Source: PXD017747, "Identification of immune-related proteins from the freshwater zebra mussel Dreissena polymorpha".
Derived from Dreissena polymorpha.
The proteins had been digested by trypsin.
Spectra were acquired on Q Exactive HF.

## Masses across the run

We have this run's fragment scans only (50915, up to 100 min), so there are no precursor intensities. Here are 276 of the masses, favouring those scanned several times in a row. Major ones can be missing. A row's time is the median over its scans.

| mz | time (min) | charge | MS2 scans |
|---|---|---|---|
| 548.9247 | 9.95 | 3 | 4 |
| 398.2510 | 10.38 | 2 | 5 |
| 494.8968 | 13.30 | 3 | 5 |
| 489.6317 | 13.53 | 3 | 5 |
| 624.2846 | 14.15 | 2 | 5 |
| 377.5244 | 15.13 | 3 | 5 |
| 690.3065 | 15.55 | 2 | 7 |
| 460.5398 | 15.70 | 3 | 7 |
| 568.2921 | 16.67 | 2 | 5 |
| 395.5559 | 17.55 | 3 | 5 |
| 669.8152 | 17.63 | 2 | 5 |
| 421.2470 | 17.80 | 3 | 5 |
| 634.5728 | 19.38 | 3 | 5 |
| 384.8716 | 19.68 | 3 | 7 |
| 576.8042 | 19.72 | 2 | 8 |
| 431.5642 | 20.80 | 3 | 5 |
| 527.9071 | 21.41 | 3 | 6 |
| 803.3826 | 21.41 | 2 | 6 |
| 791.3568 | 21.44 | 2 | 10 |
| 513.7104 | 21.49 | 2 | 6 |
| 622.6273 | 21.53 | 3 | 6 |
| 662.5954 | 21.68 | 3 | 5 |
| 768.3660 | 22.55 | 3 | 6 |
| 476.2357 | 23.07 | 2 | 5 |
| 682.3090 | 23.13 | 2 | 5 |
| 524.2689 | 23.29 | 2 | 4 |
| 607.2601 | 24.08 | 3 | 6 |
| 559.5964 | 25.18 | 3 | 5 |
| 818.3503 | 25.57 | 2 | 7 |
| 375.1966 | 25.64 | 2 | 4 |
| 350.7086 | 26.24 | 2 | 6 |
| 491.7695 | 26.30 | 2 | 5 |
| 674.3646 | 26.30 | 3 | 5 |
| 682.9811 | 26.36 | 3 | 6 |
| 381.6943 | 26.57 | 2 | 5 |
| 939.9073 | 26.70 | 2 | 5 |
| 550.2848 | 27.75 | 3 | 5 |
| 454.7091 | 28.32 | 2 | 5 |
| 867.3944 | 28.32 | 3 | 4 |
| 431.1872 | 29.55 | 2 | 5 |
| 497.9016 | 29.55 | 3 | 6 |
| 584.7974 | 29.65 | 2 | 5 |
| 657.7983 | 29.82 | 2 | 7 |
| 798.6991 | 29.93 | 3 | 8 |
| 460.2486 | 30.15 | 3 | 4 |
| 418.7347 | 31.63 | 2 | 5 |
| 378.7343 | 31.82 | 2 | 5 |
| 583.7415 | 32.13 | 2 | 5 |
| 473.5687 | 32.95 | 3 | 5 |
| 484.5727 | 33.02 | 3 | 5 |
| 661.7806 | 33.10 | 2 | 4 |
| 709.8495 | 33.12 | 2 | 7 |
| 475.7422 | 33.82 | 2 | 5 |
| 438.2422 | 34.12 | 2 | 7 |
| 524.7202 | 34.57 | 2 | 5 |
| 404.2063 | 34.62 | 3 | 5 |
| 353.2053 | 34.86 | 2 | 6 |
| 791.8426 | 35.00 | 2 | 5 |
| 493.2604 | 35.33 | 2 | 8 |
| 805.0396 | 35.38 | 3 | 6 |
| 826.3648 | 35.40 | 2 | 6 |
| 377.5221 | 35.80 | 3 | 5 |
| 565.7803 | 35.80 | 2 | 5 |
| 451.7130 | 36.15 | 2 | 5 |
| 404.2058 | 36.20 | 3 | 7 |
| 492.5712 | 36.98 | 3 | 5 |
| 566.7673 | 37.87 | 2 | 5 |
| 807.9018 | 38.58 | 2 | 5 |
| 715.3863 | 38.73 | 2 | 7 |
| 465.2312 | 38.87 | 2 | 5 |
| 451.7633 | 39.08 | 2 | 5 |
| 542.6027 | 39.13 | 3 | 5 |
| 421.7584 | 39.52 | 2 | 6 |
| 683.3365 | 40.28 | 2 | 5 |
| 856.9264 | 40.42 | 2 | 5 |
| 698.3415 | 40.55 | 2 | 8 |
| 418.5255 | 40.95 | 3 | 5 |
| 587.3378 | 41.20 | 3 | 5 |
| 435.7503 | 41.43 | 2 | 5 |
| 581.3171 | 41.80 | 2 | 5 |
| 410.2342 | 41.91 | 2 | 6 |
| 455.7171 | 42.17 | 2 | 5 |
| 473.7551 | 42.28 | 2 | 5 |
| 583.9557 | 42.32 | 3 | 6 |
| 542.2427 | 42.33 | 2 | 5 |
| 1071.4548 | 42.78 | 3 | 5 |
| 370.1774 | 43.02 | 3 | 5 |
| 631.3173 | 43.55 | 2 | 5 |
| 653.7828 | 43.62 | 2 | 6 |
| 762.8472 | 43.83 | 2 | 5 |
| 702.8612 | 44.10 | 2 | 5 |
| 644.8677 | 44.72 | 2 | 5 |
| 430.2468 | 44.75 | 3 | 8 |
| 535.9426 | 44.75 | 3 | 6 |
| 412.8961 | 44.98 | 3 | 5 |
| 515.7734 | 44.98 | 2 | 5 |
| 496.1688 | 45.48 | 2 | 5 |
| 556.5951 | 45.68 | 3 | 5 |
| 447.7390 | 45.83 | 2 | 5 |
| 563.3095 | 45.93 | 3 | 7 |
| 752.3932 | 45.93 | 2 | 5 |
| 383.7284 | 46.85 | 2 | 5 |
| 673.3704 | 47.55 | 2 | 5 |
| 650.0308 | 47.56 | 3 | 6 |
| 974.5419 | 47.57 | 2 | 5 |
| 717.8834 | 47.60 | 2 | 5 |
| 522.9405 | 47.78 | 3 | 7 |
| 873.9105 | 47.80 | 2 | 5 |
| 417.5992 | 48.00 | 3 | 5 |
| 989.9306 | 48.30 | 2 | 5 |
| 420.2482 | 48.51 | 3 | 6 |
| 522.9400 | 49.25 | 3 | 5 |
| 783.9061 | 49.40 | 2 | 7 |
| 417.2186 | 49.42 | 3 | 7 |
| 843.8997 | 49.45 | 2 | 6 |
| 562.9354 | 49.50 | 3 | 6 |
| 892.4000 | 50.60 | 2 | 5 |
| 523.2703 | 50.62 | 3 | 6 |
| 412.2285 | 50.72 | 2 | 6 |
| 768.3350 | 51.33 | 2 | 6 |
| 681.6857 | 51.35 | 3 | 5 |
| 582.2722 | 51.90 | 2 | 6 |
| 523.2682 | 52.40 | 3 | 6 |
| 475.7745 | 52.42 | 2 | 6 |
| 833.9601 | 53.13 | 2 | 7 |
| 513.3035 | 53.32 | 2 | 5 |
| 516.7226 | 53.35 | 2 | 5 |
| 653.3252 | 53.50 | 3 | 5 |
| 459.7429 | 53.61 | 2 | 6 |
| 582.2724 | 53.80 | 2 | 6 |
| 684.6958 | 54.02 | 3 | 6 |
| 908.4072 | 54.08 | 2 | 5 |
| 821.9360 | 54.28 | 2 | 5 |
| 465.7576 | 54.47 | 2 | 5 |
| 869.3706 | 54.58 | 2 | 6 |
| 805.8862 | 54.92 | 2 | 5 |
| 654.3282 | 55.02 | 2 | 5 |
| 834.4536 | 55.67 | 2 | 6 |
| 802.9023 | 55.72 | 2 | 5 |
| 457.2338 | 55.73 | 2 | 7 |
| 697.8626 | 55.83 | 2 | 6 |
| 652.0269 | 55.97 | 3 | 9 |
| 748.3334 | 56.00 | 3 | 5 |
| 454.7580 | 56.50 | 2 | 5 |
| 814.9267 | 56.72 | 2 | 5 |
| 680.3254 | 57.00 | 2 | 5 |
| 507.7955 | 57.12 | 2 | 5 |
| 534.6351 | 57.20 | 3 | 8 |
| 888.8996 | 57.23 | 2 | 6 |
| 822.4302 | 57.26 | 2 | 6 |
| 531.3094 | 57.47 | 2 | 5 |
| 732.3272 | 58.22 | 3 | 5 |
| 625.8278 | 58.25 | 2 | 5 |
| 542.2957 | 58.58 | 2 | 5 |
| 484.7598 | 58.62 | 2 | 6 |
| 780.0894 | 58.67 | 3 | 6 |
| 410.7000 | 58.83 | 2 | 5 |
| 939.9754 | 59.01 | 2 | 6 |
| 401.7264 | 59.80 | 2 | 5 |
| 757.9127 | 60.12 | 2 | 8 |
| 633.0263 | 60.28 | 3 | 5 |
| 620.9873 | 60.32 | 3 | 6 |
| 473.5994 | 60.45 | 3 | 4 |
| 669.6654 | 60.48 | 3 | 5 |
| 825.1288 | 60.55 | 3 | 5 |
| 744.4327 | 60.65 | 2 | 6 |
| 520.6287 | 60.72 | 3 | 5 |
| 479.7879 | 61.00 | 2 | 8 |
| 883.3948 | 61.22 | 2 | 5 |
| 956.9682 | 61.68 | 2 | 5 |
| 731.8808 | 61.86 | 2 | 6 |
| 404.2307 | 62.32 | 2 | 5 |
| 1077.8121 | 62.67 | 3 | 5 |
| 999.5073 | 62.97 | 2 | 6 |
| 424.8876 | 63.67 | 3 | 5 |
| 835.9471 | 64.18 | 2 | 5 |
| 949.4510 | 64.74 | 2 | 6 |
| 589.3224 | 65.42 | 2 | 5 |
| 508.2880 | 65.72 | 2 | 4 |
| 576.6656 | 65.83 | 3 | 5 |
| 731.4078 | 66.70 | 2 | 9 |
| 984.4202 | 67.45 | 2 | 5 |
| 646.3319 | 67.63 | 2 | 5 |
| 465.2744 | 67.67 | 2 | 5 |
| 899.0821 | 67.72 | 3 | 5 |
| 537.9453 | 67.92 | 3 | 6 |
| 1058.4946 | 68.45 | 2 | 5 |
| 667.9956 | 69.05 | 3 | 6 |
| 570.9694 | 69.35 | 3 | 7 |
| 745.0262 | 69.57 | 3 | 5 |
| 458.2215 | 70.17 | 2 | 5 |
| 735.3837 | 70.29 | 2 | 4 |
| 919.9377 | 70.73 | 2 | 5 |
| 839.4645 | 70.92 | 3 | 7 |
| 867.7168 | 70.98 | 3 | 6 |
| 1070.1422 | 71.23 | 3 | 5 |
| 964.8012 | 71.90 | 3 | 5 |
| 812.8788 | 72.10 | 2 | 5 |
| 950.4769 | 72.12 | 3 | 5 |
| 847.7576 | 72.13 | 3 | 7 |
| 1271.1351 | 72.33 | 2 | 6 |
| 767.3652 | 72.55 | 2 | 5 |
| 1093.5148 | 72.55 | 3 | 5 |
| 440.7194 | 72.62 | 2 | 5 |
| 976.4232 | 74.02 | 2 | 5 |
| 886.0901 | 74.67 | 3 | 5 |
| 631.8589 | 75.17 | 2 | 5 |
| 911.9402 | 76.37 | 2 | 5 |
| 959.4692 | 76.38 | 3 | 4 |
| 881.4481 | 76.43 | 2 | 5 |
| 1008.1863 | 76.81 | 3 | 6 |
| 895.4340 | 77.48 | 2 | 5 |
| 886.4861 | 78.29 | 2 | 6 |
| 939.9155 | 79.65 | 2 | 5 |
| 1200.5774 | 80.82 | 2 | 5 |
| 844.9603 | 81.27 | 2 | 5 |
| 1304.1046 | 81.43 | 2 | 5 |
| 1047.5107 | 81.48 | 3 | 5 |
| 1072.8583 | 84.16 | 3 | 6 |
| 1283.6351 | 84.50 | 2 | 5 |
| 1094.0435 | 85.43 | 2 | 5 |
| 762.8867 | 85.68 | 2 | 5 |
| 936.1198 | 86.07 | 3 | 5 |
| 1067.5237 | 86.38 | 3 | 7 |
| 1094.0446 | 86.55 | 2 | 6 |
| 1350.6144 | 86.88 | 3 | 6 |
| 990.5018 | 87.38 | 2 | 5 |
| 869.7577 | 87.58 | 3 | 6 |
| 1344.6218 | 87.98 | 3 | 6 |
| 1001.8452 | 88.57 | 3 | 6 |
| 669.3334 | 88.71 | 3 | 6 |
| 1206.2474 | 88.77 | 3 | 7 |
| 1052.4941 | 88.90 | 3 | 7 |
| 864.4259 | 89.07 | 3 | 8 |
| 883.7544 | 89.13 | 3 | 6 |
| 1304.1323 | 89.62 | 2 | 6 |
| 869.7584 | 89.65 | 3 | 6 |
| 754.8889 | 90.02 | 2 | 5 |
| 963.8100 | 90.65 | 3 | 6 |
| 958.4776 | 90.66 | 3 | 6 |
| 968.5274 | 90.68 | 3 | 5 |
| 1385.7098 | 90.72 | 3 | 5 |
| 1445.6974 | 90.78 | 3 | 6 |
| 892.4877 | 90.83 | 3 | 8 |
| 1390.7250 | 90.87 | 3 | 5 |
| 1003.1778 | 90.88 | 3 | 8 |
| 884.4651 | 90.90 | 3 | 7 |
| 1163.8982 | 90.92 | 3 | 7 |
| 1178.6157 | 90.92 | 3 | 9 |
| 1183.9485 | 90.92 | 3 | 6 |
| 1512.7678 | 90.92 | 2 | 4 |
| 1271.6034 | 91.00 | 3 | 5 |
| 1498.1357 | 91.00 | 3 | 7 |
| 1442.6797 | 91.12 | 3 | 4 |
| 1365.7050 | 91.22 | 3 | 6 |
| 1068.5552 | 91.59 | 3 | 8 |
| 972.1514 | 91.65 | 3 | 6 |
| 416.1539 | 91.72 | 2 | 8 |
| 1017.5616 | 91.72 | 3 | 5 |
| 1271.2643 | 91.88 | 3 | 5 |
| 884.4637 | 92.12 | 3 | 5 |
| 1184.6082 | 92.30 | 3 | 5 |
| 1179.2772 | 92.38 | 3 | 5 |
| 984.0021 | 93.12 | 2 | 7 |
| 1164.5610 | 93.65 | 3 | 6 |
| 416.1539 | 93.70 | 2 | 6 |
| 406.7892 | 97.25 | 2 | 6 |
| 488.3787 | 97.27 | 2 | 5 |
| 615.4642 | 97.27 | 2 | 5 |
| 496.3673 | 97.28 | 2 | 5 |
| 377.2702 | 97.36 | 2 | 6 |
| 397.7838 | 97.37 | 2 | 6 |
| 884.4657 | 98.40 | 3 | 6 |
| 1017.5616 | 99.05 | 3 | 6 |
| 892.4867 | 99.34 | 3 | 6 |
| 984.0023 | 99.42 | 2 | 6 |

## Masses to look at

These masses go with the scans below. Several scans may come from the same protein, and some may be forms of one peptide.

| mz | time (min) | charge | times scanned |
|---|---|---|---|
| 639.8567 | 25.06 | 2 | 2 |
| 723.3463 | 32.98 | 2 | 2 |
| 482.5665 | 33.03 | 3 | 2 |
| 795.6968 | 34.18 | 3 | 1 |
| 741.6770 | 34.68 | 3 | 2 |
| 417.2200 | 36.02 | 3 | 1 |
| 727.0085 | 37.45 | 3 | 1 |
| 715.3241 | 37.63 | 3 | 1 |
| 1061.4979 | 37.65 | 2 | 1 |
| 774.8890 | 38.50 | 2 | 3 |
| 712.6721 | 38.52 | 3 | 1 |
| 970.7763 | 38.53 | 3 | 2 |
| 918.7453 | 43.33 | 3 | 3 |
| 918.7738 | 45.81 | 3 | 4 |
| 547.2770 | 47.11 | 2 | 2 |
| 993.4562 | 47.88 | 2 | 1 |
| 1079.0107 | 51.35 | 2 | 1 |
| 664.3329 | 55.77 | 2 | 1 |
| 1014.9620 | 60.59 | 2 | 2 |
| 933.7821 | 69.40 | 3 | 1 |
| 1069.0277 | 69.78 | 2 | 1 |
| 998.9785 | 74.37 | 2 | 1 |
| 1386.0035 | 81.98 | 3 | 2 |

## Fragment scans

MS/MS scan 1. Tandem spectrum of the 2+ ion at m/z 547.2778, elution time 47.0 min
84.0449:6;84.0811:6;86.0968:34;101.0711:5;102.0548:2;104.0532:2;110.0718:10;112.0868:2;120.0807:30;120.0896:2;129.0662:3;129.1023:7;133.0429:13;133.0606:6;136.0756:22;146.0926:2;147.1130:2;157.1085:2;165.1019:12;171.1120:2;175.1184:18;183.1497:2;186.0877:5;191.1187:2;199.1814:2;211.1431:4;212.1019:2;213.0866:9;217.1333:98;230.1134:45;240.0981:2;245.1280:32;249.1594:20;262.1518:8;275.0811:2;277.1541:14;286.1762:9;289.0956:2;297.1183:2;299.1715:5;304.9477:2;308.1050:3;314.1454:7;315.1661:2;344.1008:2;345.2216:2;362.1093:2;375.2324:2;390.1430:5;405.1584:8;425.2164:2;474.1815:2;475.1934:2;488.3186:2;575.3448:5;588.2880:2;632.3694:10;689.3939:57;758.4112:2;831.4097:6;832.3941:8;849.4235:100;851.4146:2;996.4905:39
Leading candidate: PFC[Carbamidomethyl]GGSLISR - 99%
From: Uncharacterized protein (DPMN_121836, A0A9D4GNJ1)
Peak annotations:
86.0968  imm(L/I)
112.0868  imm(R-NH3)
120.0807  imm(F)
133.0429  imm(C(cam))
157.1085  y1-H2O
175.1184  y1
217.1333  a2
245.1280  b2
262.1518  y2
275.0811  internal C[Carbamidomethyl]GG
308.1050  internal FC[Carbamidomethyl]
315.1661  internal GGSL
362.1093  internal C[Carbamidomethyl]GGS
375.2324  y3
405.1584  b3
425.2164  y8++
488.3186  y4
575.3448  y5
632.3694  y6
689.3939  y7
831.4097  y8-H2O
832.3941  b8
849.4235  y8
996.4905  y9

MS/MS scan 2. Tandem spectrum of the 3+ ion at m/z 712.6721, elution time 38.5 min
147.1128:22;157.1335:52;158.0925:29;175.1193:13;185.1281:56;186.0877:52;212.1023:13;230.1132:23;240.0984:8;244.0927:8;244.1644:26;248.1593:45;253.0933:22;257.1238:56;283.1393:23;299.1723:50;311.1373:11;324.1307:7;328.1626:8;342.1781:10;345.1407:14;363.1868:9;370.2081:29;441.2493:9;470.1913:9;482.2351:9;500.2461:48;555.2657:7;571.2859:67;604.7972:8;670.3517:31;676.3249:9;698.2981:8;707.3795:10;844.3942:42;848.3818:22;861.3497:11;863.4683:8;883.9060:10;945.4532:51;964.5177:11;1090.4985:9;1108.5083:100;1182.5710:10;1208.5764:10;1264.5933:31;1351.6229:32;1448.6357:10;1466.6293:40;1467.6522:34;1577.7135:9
Leading candidate: IANAATQDSGVYTC[Propionamide]VAHDTK - 75%; alternatively something else - 25%
From: Uncharacterized protein (DPMN_121836, A0A9D4GNJ1), if the peptide is right
Peak annotations:
147.1128  y1
157.1335  a2
158.0925  internal AN-CO
185.1281  b2
186.0877  internal AN
212.1023  internal TQ-H2O
230.1132  internal TQ
244.0927  internal QD
248.1593  y2
253.0933  internal HD
257.1238  internal ANA
299.1723  b3
324.1307  internal AHD
328.1626  internal ANAA
345.1407  internal TQD
363.1868  y3
370.2081  b4
441.2493  b5
482.2351  y4-H2O
500.2461  y4
571.2859  y5
670.3517  b7
676.3249  y12++
844.3942  y7
848.3818  y15++
883.9060  y16++
945.4532  y8
1090.4985  y9-H2O
1108.5083  y9
1264.5933  y11
1351.6229  y12
1448.6357  b14-H2O
1466.6293  b14
1577.7135  y14-NH3

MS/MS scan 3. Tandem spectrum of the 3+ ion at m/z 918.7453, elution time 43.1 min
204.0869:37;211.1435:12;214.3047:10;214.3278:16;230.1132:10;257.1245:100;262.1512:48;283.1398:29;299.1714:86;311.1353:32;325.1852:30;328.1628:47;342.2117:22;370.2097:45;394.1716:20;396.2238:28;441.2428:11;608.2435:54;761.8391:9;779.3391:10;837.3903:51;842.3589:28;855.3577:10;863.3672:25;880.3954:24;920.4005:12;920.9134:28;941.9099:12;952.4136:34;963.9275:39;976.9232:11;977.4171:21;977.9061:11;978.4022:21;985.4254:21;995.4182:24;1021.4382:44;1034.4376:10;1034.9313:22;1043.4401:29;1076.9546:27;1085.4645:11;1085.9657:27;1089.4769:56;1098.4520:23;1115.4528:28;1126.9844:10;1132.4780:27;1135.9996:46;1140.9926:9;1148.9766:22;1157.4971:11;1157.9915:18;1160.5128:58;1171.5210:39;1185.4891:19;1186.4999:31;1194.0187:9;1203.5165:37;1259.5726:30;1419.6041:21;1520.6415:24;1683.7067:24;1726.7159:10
Leading candidate: unassigned

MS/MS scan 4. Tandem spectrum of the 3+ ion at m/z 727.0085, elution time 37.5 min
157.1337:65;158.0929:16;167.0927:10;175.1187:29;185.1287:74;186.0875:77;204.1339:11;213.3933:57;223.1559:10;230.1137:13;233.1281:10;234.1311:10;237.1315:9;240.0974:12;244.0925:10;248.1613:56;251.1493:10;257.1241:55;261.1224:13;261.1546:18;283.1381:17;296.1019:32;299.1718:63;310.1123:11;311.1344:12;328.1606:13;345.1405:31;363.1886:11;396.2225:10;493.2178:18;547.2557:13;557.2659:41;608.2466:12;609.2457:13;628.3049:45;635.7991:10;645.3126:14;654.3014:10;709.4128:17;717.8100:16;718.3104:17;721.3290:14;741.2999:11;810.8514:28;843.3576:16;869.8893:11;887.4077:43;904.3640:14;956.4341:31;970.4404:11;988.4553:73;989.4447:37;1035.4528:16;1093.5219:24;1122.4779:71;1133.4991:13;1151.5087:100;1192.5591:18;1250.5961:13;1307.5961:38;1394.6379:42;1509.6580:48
Leading candidate: IANAATQDSGVYTC[Carbamidomethyl]VAH[Carbamidomethyl]DTK - 90%
From: Uncharacterized protein (DPMN_121836, A0A9D4GNJ1)
Peak annotations:
157.1337  a2
158.0929  internal AN-CO
185.1287  b2
186.0875  internal AN
230.1137  internal TQ
244.0925  internal QD
248.1613  y2
257.1241  internal ANA
299.1718  b3
310.1123  internal H[Carbamidomethyl]D
328.1606  internal ANAA
345.1405  internal TQD
363.1886  y3
557.2659  y4
628.3049  y5
645.3126  y11-H2O++
654.3014  y11++
721.3290  precursor-NH3+++
810.8514  y14-NH3++
869.8893  y15++
887.4077  y7
970.4404  y8-H2O
988.4553  y8
989.4447  y18-NH3++
1133.4991  y9-H2O
1151.5087  y9
1250.5961  y10
1307.5961  y11
1394.6379  y12
1509.6580  y13

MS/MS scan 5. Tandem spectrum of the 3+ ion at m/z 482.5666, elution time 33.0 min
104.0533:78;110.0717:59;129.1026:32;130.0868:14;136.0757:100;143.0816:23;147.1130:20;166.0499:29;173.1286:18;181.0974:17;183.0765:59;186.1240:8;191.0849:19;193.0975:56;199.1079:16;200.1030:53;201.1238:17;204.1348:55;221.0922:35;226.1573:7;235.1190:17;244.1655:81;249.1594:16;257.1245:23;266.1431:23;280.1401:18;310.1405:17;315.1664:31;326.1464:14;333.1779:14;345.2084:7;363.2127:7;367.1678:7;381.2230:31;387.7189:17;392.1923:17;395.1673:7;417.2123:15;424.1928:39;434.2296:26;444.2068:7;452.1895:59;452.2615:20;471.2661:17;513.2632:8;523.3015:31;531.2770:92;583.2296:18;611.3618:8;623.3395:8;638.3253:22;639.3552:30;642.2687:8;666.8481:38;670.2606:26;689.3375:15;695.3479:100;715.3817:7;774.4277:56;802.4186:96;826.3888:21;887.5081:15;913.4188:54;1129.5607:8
Leading candidate: AQGYISMGDAAHPK - 99%
From: Uncharacterized protein (DPMN_121836, A0A9D4GNJ1)
Peak annotations:
104.0533  imm(M)
110.0717  imm(H)
129.1026  y1-H2O
130.0868  y1-NH3
136.0757  imm(Y)
143.0816  internal AA
147.1130  y1
173.1286  internal IS-CO
183.0765  b2-NH3
193.0975  internal GY-CO
200.1030  b2
201.1238  internal IS
221.0922  internal GY
226.1573  y2-H2O
235.1190  internal HP
244.1655  y2
257.1245  b3
280.1401  internal AAH
363.2127  y3-H2O
381.2230  y3
395.1673  internal DAAH
452.2615  y4
523.3015  y5
638.3253  y6
695.3479  y7
826.3888  y8
913.4188  y9

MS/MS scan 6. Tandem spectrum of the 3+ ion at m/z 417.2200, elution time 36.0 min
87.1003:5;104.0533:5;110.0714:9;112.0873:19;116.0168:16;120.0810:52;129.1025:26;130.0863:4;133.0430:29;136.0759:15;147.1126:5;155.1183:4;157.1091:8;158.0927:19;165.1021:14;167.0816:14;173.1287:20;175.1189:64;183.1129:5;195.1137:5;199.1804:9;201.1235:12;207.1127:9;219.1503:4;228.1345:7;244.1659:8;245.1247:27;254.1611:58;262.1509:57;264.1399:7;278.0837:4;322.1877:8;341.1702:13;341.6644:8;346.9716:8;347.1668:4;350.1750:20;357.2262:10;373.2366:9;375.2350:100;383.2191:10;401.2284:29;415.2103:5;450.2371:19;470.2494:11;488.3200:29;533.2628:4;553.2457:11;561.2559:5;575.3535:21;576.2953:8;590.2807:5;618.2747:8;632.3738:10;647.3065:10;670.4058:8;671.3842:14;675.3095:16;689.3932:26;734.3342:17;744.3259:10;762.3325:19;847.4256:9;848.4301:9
Compared with scan 1, the neutral mass is about 156.10 Da heavier. Recurring here: that scan's y1, y2, y3, y4, y5, y6 and y7. Moved by the same mass: scan 1's b2 to 401.2284 (b3 here), b3 to 561.2559 (b4 here).
Leading candidate: RPFC[Carbamidomethyl]GGSLISR - 99%
From: Uncharacterized protein (DPMN_121836, A0A9D4GNJ1)
Peak annotations:
112.0873  imm(R-NH3)
120.0810  imm(F)
133.0430  imm(C(cam))
157.1091  y1-H2O
158.0927  y1-NH3
173.1287  internal SL-CO
175.1189  y1
183.1129  internal SL-H2O
201.1235  internal SL
245.1247  y2-NH3
254.1611  b2
262.1509  y2
357.2262  y3-H2O
373.2366  a3
375.2350  y3
383.2191  b3-H2O
401.2284  b3
488.3200  y4
533.2628  a4
561.2559  b4
575.3535  y5
618.2747  b5
632.3738  y6
647.3065  a6
671.3842  y7-H2O
675.3095  b6
689.3932  y7
744.3259  b7-H2O
762.3325  b7

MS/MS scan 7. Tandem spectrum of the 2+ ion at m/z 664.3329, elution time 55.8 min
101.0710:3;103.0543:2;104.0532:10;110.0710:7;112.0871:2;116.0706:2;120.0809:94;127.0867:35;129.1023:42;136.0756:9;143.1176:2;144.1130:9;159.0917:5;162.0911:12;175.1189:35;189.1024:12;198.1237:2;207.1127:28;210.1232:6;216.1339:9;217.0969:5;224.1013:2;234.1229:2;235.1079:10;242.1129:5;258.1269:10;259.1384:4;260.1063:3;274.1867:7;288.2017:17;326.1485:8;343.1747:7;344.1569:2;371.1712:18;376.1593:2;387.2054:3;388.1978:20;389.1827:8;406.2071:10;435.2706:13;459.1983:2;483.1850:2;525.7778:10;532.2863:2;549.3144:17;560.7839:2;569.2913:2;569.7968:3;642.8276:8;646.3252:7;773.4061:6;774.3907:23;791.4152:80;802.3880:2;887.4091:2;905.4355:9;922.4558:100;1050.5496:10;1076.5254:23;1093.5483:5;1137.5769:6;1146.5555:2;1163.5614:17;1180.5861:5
Leading candidate: FSK[Carbamyl]MQNNFLR - 85%; alternatively [Carbamyl]-FSKMQNNFLR - 5%
From: Uncharacterized protein (DPMN_121836, A0A9D4GNJ1)
Peak annotations, assuming the first:
101.0710  imm(Q)
104.0532  imm(M)
112.0871  imm(R-NH3)
120.0809  imm(F)
175.1189  y1
207.1127  a2
217.0969  b2-H2O
235.1079  b2
259.1384  internal SK[Carbamyl]
260.1063  internal MQ
288.2017  y2
376.1593  internal NNF
388.1978  b3-H2O
389.1827  b3-NH3
406.2071  b3
435.2706  y3
532.2863  y4-NH3
549.3144  y4
646.3252  y5-NH3
774.3907  y6-NH3
791.4152  y6
905.4355  y7-NH3
922.4558  y7
1076.5254  y8-NH3
1093.5483  y8
1163.5614  y9-NH3
1180.5861  y9

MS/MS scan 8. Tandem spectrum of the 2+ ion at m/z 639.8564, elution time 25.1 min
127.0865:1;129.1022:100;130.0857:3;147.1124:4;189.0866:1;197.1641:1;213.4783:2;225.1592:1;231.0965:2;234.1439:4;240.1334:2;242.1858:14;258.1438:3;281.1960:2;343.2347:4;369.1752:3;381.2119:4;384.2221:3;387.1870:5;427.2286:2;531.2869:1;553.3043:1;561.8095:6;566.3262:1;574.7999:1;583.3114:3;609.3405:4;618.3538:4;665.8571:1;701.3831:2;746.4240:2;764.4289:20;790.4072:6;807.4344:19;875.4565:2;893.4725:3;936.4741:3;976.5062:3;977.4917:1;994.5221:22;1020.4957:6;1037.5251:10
Leading candidate: IKTEPTGK[Carbamyl]FSK - 75%; alternatively something else - 25%
From: Uncharacterized protein (DPMN_121836, A0A9D4GNJ1), if the peptide is right
Peak annotations:
129.1022  y1-H2O
130.0857  y1-NH3
147.1124  y1
225.1592  b2-NH3
234.1439  y2
242.1858  b2
343.2347  b3
381.2119  y3
427.2286  internal PTGK[Carbamyl]
574.7999  y10-NH3++
583.3114  y10++
609.3405  y5
790.4072  y7-NH3
807.4344  y7
936.4741  y8
1020.4957  y9-NH3
1037.5251  y9

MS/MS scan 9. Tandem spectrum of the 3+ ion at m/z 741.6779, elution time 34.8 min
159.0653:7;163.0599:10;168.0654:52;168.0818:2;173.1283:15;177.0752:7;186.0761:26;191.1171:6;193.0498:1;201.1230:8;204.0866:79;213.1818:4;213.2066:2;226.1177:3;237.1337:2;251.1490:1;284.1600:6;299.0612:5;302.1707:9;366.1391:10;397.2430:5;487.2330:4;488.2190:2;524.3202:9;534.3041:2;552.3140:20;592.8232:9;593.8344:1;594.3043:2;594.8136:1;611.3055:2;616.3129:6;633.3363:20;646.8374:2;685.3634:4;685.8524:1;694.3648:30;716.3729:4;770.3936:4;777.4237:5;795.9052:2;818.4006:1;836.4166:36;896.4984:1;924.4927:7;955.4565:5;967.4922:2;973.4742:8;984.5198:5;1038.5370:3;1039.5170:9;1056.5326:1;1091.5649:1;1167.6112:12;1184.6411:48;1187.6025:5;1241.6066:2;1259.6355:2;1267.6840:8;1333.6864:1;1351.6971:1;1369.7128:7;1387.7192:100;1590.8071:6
Leading candidate: SITIHPQFNK with an N-glycan of about 1038 Da, composition not settled - 90%
From: Uncharacterized protein (DPMN_121836, A0A9D4GNJ1)
Peak annotations:
168.0654  HexNAc-2H2O oxonium
173.1283  a2
186.0761  HexNAc-H2O oxonium
201.1230  b2
204.0866  HexNAc oxonium
226.1177  internal PQ
251.1490  internal IH
284.1600  b3-H2O
302.1707  b3
366.1391  HexHexNAc oxonium
397.2430  b4-H2O
487.2330  internal PQFN
524.3202  a5
534.3041  b5-H2O
552.3140  b5
592.8232  Y0++
616.3129  y5-NH3
633.3363  y5
694.3648  Y1++
770.3936  y6
777.4237  b7
795.9052  Y2++
896.4984  a8
924.4927  b8
967.4922  y8-NH3
984.5198  y8
1038.5370  b9
1184.6411  Y0
1387.7192  Y1
1590.8071  Y2

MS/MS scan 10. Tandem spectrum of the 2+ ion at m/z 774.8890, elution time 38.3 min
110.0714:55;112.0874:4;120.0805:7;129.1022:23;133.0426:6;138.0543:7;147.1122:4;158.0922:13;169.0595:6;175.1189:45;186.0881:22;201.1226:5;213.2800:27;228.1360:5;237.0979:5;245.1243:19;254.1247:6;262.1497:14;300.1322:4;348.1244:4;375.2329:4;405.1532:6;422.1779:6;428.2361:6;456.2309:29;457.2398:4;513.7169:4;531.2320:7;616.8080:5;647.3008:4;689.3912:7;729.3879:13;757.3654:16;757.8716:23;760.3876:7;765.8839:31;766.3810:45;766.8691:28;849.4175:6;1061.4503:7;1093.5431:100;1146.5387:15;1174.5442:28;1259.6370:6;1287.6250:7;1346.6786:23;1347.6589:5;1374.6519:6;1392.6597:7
Compared with scan 6, the neutral mass is about 299.13 Da heavier. Shared peaks include scan 6's y1, y2, y3 and y7. Moved by the same mass: scan 6's b7 to 1061.4503 (b10 here).
Leading candidate: GQNRPFC[Carbamidomethyl]GGSLISR - 99%
From: Uncharacterized protein (DPMN_121836, A0A9D4GNJ1)
Peak annotations:
112.0874  imm(R-NH3)
120.0805  imm(F)
133.0426  imm(C(cam))
158.0922  a2
169.0595  b2-NH3
175.1189  y1
186.0881  b2
201.1226  internal SL
245.1243  y2-NH3
262.1497  y2
300.1322  b3
375.2329  y3
422.1779  b7-NH3++
428.2361  a4
456.2309  b4
531.2320  b10++
616.8080  y11-NH3++
689.3912  y7
765.8839  precursor-H2O++
766.3810  precursor-NH3++
849.4175  y8
1061.4503  b10
1093.5431  y10
1146.5387  a11
1174.5442  b11
1259.6370  a12
1287.6250  b12
1346.6786  y12-NH3
1374.6519  b13

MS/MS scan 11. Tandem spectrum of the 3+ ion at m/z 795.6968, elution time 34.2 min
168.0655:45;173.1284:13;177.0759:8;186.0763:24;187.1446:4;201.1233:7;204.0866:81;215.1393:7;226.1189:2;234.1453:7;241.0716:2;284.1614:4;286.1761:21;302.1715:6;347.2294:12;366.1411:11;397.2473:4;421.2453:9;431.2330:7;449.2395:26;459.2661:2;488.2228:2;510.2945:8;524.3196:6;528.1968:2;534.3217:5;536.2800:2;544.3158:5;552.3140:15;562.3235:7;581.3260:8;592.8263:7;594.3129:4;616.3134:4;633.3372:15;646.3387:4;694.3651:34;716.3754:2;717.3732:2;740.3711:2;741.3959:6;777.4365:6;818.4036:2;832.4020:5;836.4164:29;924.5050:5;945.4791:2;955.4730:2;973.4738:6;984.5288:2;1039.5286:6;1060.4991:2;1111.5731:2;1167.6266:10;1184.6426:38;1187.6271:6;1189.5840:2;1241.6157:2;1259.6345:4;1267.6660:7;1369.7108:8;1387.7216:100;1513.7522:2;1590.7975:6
Leading candidate: SITIHPQFNK, glycosylated (about 1200 Da of glycan, composition uncertain) - 90%
From: Uncharacterized protein (DPMN_121836, A0A9D4GNJ1)
Peak annotations:
168.0655  HexNAc-2H2O oxonium
173.1284  a2
186.0763  HexNAc-H2O oxonium
187.1446  internal IT-CO
201.1233  b2
204.0866  HexNAc oxonium
215.1393  internal IT
226.1189  internal PQ
284.1614  b3-H2O
302.1715  b3
366.1411  HexHexNAc oxonium
397.2473  b4-H2O
524.3196  a5
528.1968  Hex2HexNAc oxonium
536.2800  y4
552.3140  b5
592.8263  Y0++
616.3134  y5-NH3
633.3372  y5
694.3651  Y1++
777.4365  b7
924.5050  b8
984.5288  y8
1184.6426  Y0
1387.7216  Y1
1590.7975  Y2

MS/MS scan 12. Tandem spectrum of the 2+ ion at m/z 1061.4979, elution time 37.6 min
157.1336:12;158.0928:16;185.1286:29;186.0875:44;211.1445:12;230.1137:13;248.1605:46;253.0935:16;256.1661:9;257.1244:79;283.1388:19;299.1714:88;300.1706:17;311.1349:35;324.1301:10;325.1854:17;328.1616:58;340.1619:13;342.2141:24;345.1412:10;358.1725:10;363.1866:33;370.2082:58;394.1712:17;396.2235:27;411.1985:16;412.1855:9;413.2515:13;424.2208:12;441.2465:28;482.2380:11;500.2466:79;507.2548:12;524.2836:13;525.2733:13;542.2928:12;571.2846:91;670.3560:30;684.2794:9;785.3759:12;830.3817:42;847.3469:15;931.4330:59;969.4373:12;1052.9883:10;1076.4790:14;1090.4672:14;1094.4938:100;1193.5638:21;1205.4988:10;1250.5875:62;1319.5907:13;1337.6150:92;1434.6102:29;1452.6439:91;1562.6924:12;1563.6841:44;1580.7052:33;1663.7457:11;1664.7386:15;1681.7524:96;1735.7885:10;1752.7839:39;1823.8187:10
Against scan 4, this peptide measures about 57.02 Da lighter. The peaks in common include scan 4's b2, b3, y2 and y3. Shifted by that mass: scan 4's y4 to 500.2466, y5 to 571.2846, y7 to 830.3817, y8 to 931.4330, y9 to 1094.4938.
Leading candidate: IANAATQDSGVYTC[Carbamidomethyl]VAHDTK - 99%
From: Uncharacterized protein (DPMN_121836, A0A9D4GNJ1)
Peak annotations:
157.1336  a2
158.0928  internal AN-CO
185.1286  b2
186.0875  internal AN
230.1137  internal TQ
248.1605  y2
253.0935  internal HD
257.1244  internal ANA
299.1714  b3
324.1301  internal AHD
328.1616  internal ANAA
342.2141  a4
345.1412  internal TQD
358.1725  internal NAAT
363.1866  y3
370.2082  b4
413.2515  a5
424.2208  b5-NH3
441.2465  b5
482.2380  y4-H2O
500.2466  y4
524.2836  b6-H2O
542.2928  b6
571.2846  y5
670.3560  b7
785.3759  b8
830.3817  y7
931.4330  y8
969.4373  y18++
1052.9883  precursor-NH3++
1076.4790  y9-H2O
1094.4938  y9
1193.5638  y10
1250.5875  y11
1337.6150  y12
1452.6439  b14
1562.6924  y14-H2O
1563.6841  y14-NH3
1580.7052  y14
1663.7457  y15-H2O
1664.7386  y15-NH3
1681.7524  y15
1752.7839  y16
1823.8187  y17

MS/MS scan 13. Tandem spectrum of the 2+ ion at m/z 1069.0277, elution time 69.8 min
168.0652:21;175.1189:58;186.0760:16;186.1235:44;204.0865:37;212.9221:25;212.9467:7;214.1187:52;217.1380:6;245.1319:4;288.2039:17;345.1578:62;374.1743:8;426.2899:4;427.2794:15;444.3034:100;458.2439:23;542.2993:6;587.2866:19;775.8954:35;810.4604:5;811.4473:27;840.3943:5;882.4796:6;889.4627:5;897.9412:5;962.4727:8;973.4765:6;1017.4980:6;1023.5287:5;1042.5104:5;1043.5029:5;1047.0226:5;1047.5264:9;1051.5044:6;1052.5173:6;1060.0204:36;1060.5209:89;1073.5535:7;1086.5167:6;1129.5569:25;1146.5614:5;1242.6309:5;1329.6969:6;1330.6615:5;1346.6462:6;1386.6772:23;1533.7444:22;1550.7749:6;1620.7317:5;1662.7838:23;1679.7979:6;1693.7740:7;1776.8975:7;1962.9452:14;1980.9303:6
Leading candidate: NVMIEFGSLSC[Carbamidomethyl]APTADLRR - 90%
From: Uncharacterized protein (DPMN_121836, A0A9D4GNJ1)
Peak annotations:
175.1189  y1
186.1235  a2
214.1187  b2
217.1380  internal MI-CO
245.1319  internal MI
345.1578  b3
374.1743  internal MIE
427.2794  y3-NH3
444.3034  y3
458.2439  b4
542.2993  y4-NH3
587.2866  b5
775.8954  y14++
810.4604  y7-H2O
811.4473  y7-NH3
882.4796  y8-NH3
962.4727  y17++
973.4765  b9-H2O
1042.5104  y9-NH3
1060.0204  precursor-H2O++
1060.5209  precursor-NH3++
1146.5614  y10
1242.6309  y11-NH3
1386.6772  y13-NH3
1533.7444  y14-NH3
1550.7749  y14
1662.7838  y15-NH3
1679.7979  y15
1693.7740  b16
1962.9452  b18

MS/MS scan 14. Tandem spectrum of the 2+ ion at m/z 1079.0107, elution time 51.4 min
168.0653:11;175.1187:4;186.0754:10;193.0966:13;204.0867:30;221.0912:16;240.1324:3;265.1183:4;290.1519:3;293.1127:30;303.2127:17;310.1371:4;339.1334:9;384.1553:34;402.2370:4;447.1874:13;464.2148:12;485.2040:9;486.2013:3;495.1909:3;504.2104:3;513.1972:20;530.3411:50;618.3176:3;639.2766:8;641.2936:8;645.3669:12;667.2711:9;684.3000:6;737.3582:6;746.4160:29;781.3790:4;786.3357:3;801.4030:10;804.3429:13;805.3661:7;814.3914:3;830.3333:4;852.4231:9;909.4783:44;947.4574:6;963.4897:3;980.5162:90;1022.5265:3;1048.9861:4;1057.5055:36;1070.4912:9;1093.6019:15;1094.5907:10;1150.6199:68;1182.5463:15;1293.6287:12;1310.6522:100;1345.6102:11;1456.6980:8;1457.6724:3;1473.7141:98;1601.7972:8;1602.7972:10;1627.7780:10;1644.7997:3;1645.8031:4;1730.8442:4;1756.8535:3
Leading candidate: GYYEK[Carbamyl]YC[Carbamidomethyl]GIAYTDQVRK - 90%
From: Uncharacterized protein (DPMN_121836, A0A9D4GNJ1)
Peak annotations:
193.0966  a2
221.0912  b2
265.1183  internal YT
293.1127  internal YE
303.2127  y2
384.1553  b3
464.2148  internal YEK[Carbamyl]
485.2040  a4
495.1909  b4-H2O
513.1972  b4
530.3411  y4
645.3669  y5
667.2711  b5-NH3
684.3000  b5
737.3582  y12++
746.4160  y6
814.3914  y13-NH3++
830.3333  b6-NH3
909.4783  y7
963.4897  y8-NH3
980.5162  y8
1070.4912  precursor-NH3++
1093.6019  y9
1150.6199  y10
1293.6287  y11-NH3
1310.6522  y11
1456.6980  y12-NH3
1473.7141  y12
1627.7780  y13-NH3

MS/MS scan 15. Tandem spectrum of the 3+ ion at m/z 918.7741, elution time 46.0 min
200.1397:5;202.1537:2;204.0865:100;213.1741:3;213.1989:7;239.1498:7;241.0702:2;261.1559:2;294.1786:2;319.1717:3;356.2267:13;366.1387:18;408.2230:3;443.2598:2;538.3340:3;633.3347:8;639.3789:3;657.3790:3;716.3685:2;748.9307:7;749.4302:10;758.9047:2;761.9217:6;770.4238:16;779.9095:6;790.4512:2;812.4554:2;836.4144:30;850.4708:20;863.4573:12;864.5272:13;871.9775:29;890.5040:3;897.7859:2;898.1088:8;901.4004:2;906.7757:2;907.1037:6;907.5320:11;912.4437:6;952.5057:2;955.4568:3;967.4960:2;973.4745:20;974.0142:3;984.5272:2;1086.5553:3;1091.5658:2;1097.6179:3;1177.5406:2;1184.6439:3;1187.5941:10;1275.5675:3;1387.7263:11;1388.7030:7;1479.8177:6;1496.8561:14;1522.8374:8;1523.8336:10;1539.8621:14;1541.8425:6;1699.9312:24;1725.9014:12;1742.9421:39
Leading candidate: AIKSITIHPQFN[Glycan:HexNAc3Hex4]K - 90%
From: Uncharacterized protein (DPMN_121836, A0A9D4GNJ1)
Peak annotations:
204.0865  HexNAc oxonium
261.1559  y2
366.1387  HexHexNAc oxonium
408.2230  y3
633.3347  y5
748.9307  Y0++
749.4302  Y0++ M+1
850.4708  Y1++
864.5272  b8
967.4960  y8-NH3
984.5272  y8
1097.6179  y9
1184.6439  y10
1496.8561  Y0
1699.9312  Y1

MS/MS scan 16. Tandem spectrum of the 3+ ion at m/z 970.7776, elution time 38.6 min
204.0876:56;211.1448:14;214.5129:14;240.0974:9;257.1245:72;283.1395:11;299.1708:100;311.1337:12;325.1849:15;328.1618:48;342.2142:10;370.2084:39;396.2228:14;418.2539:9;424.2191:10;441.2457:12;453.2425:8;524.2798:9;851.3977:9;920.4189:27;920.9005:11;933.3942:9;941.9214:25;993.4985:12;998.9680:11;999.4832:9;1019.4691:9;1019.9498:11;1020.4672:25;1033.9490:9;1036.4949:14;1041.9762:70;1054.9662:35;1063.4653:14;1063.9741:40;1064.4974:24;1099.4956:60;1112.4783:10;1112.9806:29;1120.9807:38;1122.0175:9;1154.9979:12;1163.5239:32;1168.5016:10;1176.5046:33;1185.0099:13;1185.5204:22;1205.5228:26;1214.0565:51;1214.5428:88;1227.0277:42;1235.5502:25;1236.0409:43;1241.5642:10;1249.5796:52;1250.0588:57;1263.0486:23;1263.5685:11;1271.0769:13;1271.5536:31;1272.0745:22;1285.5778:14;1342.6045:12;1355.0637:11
Leading candidate: IANAATQDSGVYTC[Carbamidomethyl]VAHDTK[Carbamyl]GC[Carbamidomethyl]ESRR - 40%; alternatively something else - 60%
From: Uncharacterized protein (DPMN_121836, A0A9D4GNJ1), if the peptide is right
Peak annotations:
257.1245  internal ANA
299.1708  b3
328.1618  internal ANAA
342.2142  a4
370.2084  b4
418.2539  y3
424.2191  b5-NH3
441.2457  b5
524.2798  b6-H2O
851.3977  y14-H2O++
933.3942  y15-NH3++
941.9214  y15++
1019.4691  y8-NH3
1019.9498  y17++
1036.4949  y8
1054.9662  y18-NH3++
1063.4653  y18++
1112.4783  y19-NH3++
1120.9807  y19++
1176.5046  y20-NH3++
1185.0099  y20++
1185.5204  y20++ M+1
1227.0277  y21-NH3++
1235.5502  y21++
1271.0769  y22++
1271.5536  y10-NH3
1342.6045  y11-NH3
1355.0637  y24-NH3++

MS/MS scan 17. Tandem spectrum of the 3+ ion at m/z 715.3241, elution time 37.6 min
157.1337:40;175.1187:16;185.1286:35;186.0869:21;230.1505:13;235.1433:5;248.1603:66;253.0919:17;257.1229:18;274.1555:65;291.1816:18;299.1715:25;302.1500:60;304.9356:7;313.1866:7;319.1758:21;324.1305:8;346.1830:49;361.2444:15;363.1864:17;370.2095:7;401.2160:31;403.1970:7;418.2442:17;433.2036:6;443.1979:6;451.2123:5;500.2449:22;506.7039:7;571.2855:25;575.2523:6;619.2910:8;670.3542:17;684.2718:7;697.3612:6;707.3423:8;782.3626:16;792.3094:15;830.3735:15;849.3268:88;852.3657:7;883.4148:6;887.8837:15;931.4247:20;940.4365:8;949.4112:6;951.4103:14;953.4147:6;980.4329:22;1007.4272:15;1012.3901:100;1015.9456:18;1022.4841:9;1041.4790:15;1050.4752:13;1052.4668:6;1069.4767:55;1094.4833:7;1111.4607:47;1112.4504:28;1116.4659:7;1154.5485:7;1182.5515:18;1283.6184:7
Against scan 12, this peptide measures about 21.97 Da heavier. Shared peaks include scan 12's b7, y2, y3, y4, y5, y7, y8 and y9. Shifted by that mass, divided by the ion's charge: that scan's y18++ to 980.4329.
Leading candidate: IANAATQDSGVYTC[Carbamidomethyl]VAHDTK with a sodium ion in place of a proton (+21.982 Da); the site is not settled - 90%
From: Uncharacterized protein (DPMN_121836, A0A9D4GNJ1)
Peak annotations:
157.1337  a2
185.1286  b2
230.1505  y2-H2O
248.1603  y2
257.1229  internal ANA
299.1715  b3
324.1305  internal AHD
363.1864  y3
370.2095  b4
500.2449  y4
571.2855  y5
670.3542  b7
830.3735  y7
852.3657  y15++
887.8837  y16++
931.4247  y8
951.4103  b10
980.4329  y18++
1007.4272  y19-NH3++
1015.9456  y19++
1022.4841  a11
1050.4752  b11
1094.4833  y9

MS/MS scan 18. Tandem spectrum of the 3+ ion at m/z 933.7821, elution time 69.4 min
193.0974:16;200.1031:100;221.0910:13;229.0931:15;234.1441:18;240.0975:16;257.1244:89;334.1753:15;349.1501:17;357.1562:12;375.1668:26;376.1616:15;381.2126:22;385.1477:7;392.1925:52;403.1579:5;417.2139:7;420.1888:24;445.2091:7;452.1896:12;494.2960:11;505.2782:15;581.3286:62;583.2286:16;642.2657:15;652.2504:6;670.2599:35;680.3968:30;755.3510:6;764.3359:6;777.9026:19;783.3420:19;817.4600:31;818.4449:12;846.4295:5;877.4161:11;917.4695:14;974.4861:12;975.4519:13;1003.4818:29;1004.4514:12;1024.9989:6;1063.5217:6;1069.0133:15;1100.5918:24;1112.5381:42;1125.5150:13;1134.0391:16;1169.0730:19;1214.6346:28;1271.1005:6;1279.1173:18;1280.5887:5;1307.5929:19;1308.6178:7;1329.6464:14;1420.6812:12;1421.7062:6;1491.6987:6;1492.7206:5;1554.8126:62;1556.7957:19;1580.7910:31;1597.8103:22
Leading candidate: unassigned

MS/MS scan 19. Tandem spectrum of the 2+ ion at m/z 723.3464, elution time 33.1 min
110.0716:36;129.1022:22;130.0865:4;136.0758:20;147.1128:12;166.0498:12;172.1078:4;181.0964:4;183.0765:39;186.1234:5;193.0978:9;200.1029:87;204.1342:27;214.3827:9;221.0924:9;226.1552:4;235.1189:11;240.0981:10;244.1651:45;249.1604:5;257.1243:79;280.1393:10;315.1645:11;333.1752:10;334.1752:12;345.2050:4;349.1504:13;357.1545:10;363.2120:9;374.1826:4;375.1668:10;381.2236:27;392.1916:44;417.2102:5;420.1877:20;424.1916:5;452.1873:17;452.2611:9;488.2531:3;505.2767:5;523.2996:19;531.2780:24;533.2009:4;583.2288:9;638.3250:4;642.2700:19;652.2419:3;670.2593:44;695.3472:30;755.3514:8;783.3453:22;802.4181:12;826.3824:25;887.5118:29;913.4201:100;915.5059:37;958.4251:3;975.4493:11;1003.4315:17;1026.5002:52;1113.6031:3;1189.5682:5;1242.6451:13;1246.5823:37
Same neutral mass as scan 5, in a different charge state and at about the same time. Shared peaks include that scan's y2, y3, y4, y5, y6, y7, y8 and y9.
Leading candidate: AQGYISMGDAAHPK - 99%
From: Uncharacterized protein (DPMN_121836, A0A9D4GNJ1)
Peak annotations:
110.0716  imm(H)
129.1022  y1-H2O
130.0865  y1-NH3
136.0758  imm(Y)
147.1128  y1
172.1078  a2
183.0765  b2-NH3
193.0978  internal GY-CO
200.1029  b2
221.0924  internal GY
226.1552  y2-H2O
235.1189  internal HP
240.0981  b3-NH3
244.1651  y2
257.1243  b3
280.1393  internal AAH
334.1752  internal GYI
349.1504  internal QGY
363.2120  y3-H2O
381.2236  y3
392.1916  a4
420.1877  b4
452.2611  y4
523.2996  y5
638.3250  y6
695.3472  y7
826.3824  y8
913.4201  y9
1026.5002  y10
1189.5682  y11
1246.5823  y12
Probably co-isolated: LSNRPAYLPTEGK (2+), giving y2 204.1342, b3 315.1645, y3 333.1752, y5 531.2780, b7 802.4181, b8 915.5059, b10 1113.6031, b11 1242.6451

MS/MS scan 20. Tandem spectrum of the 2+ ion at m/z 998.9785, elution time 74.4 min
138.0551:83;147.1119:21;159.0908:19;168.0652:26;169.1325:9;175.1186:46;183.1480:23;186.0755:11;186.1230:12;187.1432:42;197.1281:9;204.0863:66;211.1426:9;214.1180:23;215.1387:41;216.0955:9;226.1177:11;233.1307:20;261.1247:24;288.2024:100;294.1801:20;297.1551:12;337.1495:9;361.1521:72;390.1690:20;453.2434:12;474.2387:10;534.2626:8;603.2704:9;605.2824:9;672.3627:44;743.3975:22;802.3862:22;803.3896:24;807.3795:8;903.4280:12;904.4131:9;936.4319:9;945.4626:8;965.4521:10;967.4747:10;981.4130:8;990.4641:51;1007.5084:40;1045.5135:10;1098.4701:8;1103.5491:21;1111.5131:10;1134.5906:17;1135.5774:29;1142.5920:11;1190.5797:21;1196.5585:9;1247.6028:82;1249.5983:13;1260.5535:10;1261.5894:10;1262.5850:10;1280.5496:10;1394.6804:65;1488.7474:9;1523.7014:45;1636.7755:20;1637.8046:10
Leading candidate: NVM[Oxidation]IEFGSLSC[Carbamidomethyl]APTADLR - 99%
From: Uncharacterized protein (DPMN_121836, A0A9D4GNJ1)
Peak annotations:
175.1186  y1
186.1230  a2
214.1180  b2
233.1307  internal M[Oxidation]I-CO
261.1247  internal M[Oxidation]I
288.2024  y2
297.1551  b3-CH4SO
361.1521  b3
390.1690  internal M[Oxidation]IE
474.2387  b4
603.2704  b5
672.3627  y6
743.3975  y7
807.3795  b7
903.4280  y8
990.4641  y9
1103.5491  y10
1190.5797  y11
1247.6028  y12
1261.5894  b12-CH4SO
1262.5850  b12-CH4SO M+1
1394.6804  y13
1523.7014  b14
1636.7755  y15

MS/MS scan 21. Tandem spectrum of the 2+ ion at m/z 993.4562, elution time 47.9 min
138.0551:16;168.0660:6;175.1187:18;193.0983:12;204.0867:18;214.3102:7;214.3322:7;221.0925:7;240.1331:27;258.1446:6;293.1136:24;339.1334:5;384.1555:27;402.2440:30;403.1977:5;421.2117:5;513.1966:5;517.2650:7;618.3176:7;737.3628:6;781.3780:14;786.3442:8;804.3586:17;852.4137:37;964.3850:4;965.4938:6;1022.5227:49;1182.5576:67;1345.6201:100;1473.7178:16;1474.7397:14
Compared with scan 14, the neutral mass is about 171.11 Da lighter. The peaks in common include that scan's b2, b3 and b4.
Leading candidate: GYYEKYC[Carbamidomethyl]GIAYTDQVR - 99%
From: Uncharacterized protein (DPMN_121836, A0A9D4GNJ1)
Peak annotations:
175.1187  y1
193.0983  a2
221.0925  b2
240.1331  internal EK-H2O
258.1446  internal EK
293.1136  internal YE
384.1555  b3
402.2440  y3
513.1966  b4
517.2650  y4
618.3176  y5
737.3628  y12++
781.3780  y6
786.3442  b6-H2O
804.3586  b6
852.4137  y7
964.3850  b7
965.4938  y8
1022.5227  y9
1182.5576  y10
1345.6201  y11
1473.7178  y12

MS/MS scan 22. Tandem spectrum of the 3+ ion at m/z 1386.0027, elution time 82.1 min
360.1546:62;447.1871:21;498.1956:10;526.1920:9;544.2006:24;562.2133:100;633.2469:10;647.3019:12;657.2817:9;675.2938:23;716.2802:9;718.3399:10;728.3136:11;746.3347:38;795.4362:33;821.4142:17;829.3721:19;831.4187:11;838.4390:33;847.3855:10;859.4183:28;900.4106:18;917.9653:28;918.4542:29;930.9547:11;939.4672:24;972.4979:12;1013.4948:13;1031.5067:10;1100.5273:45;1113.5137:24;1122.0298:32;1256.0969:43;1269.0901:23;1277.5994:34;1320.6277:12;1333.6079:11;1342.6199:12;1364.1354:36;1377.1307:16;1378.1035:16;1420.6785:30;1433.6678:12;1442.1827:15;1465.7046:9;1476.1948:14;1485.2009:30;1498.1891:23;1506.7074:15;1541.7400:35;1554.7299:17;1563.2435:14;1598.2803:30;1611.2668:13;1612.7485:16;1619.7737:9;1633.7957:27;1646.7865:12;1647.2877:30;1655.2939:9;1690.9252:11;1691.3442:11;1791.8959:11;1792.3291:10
Leading candidate: not identified

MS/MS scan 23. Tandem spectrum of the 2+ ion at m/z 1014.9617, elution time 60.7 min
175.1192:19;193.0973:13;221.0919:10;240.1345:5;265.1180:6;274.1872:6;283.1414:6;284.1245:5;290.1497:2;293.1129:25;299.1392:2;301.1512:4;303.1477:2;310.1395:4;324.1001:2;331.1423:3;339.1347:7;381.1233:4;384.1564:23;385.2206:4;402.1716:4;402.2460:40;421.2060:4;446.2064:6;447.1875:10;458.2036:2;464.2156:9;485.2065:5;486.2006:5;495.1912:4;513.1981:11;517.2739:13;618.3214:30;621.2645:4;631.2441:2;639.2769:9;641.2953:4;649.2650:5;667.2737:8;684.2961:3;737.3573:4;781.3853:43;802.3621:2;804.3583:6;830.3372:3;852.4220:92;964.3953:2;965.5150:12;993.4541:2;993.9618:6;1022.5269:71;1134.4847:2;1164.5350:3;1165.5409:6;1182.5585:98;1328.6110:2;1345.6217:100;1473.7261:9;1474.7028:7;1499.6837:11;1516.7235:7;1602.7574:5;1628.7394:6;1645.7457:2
Compared with scan 21, this peptide measures about 43.01 Da heavier. The peaks in common include that scan's y4, y5, y6, y7, y8, y9, y10 and y11. Shifted by that mass: that scan's y12 to 1516.7235.
Leading candidate: GYYEK[Carbamyl]YC[Carbamidomethyl]GIAYTDQVR - 90%
From: Uncharacterized protein (DPMN_121836, A0A9D4GNJ1)
Peak annotations:
175.1192  y1
193.0973  a2
221.0919  b2
265.1180  internal YT
274.1872  y2
283.1414  internal EK[Carbamyl]-H2O
293.1129  internal YE
301.1512  internal EK[Carbamyl]
324.1001  internal YC[Carbamidomethyl]
331.1423  internal C[Carbamidomethyl]GI
381.1233  internal YC[Carbamidomethyl]G
384.1564  b3
385.2206  y3-NH3
402.2460  y3
446.2064  internal YEK[Carbamyl]-H2O
464.2156  internal YEK[Carbamyl]
485.2065  a4
495.1912  b4-H2O
513.1981  b4
517.2739  y4
618.3214  y5
667.2737  b5-NH3
684.2961  b5
781.3853  y6
830.3372  b6-NH3
852.4220  y7
965.5150  y8
1022.5269  y9
1165.5409  y10-NH3
1182.5585  y10
1345.6217  y11
1499.6837  y12-NH3
1516.7235  y12
1628.7394  y13-NH3

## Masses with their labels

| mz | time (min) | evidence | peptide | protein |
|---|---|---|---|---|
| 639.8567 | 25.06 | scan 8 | IKTEPTGK[Carbamyl]FSK (uncertain) | Uncharacterized protein (A0A9D4GNJ1), if the peptide is right |
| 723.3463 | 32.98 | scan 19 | AQGYISMGDAAHPK | Uncharacterized protein (A0A9D4GNJ1) |
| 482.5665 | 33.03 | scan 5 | AQGYISMGDAAHPK | Uncharacterized protein (A0A9D4GNJ1) |
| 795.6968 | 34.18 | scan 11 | SITIHPQFNK with an N-glycan of about 1200 Da, composition not settled | Uncharacterized protein (A0A9D4GNJ1) |
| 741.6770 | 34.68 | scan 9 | SITIHPQFNK carrying about 1038 Da of N-glycan of unsettled composition | Uncharacterized protein (A0A9D4GNJ1) |
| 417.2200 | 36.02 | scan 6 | RPFC[Carbamidomethyl]GGSLISR | Uncharacterized protein (A0A9D4GNJ1) |
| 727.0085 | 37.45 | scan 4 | IANAATQDSGVYTC[Carbamidomethyl]VAH[Carbamidomethyl]DTK | Uncharacterized protein (A0A9D4GNJ1) |
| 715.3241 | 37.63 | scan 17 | IANAATQDSGVYTC[Carbamidomethyl]VAHDTK with a sodium ion in place of a proton (+21.982 Da) (unlocalised) | Uncharacterized protein (A0A9D4GNJ1) |
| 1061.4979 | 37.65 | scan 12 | IANAATQDSGVYTC[Carbamidomethyl]VAHDTK | Uncharacterized protein (A0A9D4GNJ1) |
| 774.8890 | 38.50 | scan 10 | GQNRPFC[Carbamidomethyl]GGSLISR | Uncharacterized protein (A0A9D4GNJ1) |
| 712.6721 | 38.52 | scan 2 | IANAATQDSGVYTC[Propionamide]VAHDTK (uncertain) | Uncharacterized protein (A0A9D4GNJ1), if the peptide is right |
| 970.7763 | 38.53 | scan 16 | IANAATQDSGVYTC[Carbamidomethyl]VAHDTK[Carbamyl]GC[Carbamidomethyl]ESRR (only a guess) | Uncharacterized protein (A0A9D4GNJ1), if the peptide is right |
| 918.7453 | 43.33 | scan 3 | no label | - |
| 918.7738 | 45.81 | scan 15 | AIKSITIHPQFN[Glycan:HexNAc3Hex4]K | Uncharacterized protein (A0A9D4GNJ1) |
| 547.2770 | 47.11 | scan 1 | PFC[Carbamidomethyl]GGSLISR | Uncharacterized protein (A0A9D4GNJ1) |
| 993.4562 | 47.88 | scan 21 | GYYEKYC[Carbamidomethyl]GIAYTDQVR | Uncharacterized protein (A0A9D4GNJ1) |
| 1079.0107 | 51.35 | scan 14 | GYYEK[Carbamyl]YC[Carbamidomethyl]GIAYTDQVRK | Uncharacterized protein (A0A9D4GNJ1) |
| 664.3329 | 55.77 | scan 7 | FSK[Carbamyl]MQNNFLR (site uncertain) | Uncharacterized protein (A0A9D4GNJ1) |
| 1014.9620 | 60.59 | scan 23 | GYYEK[Carbamyl]YC[Carbamidomethyl]GIAYTDQVR | Uncharacterized protein (A0A9D4GNJ1) |
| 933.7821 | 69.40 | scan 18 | no label | - |
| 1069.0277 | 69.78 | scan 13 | NVMIEFGSLSC[Carbamidomethyl]APTADLRR | Uncharacterized protein (A0A9D4GNJ1) |
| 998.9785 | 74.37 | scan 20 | NVM[Oxidation]IEFGSLSC[Carbamidomethyl]APTADLR | Uncharacterized protein (A0A9D4GNJ1) |
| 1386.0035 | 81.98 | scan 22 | no label | - |

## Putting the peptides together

- Scans 1, 4, 5, 6, 7, 9, 10, 11, 12, 13, 14, 15, 17, 19, 20, 21 and 23: 12 peptides of Uncharacterized protein (DPMN_121836, A0A9D4GNJ1). These scans cover residues 113-142, 158-174, 177-190, 202-215 and 237-268 of its 442 residues. Scans 2, 8 and 16 may belong here too.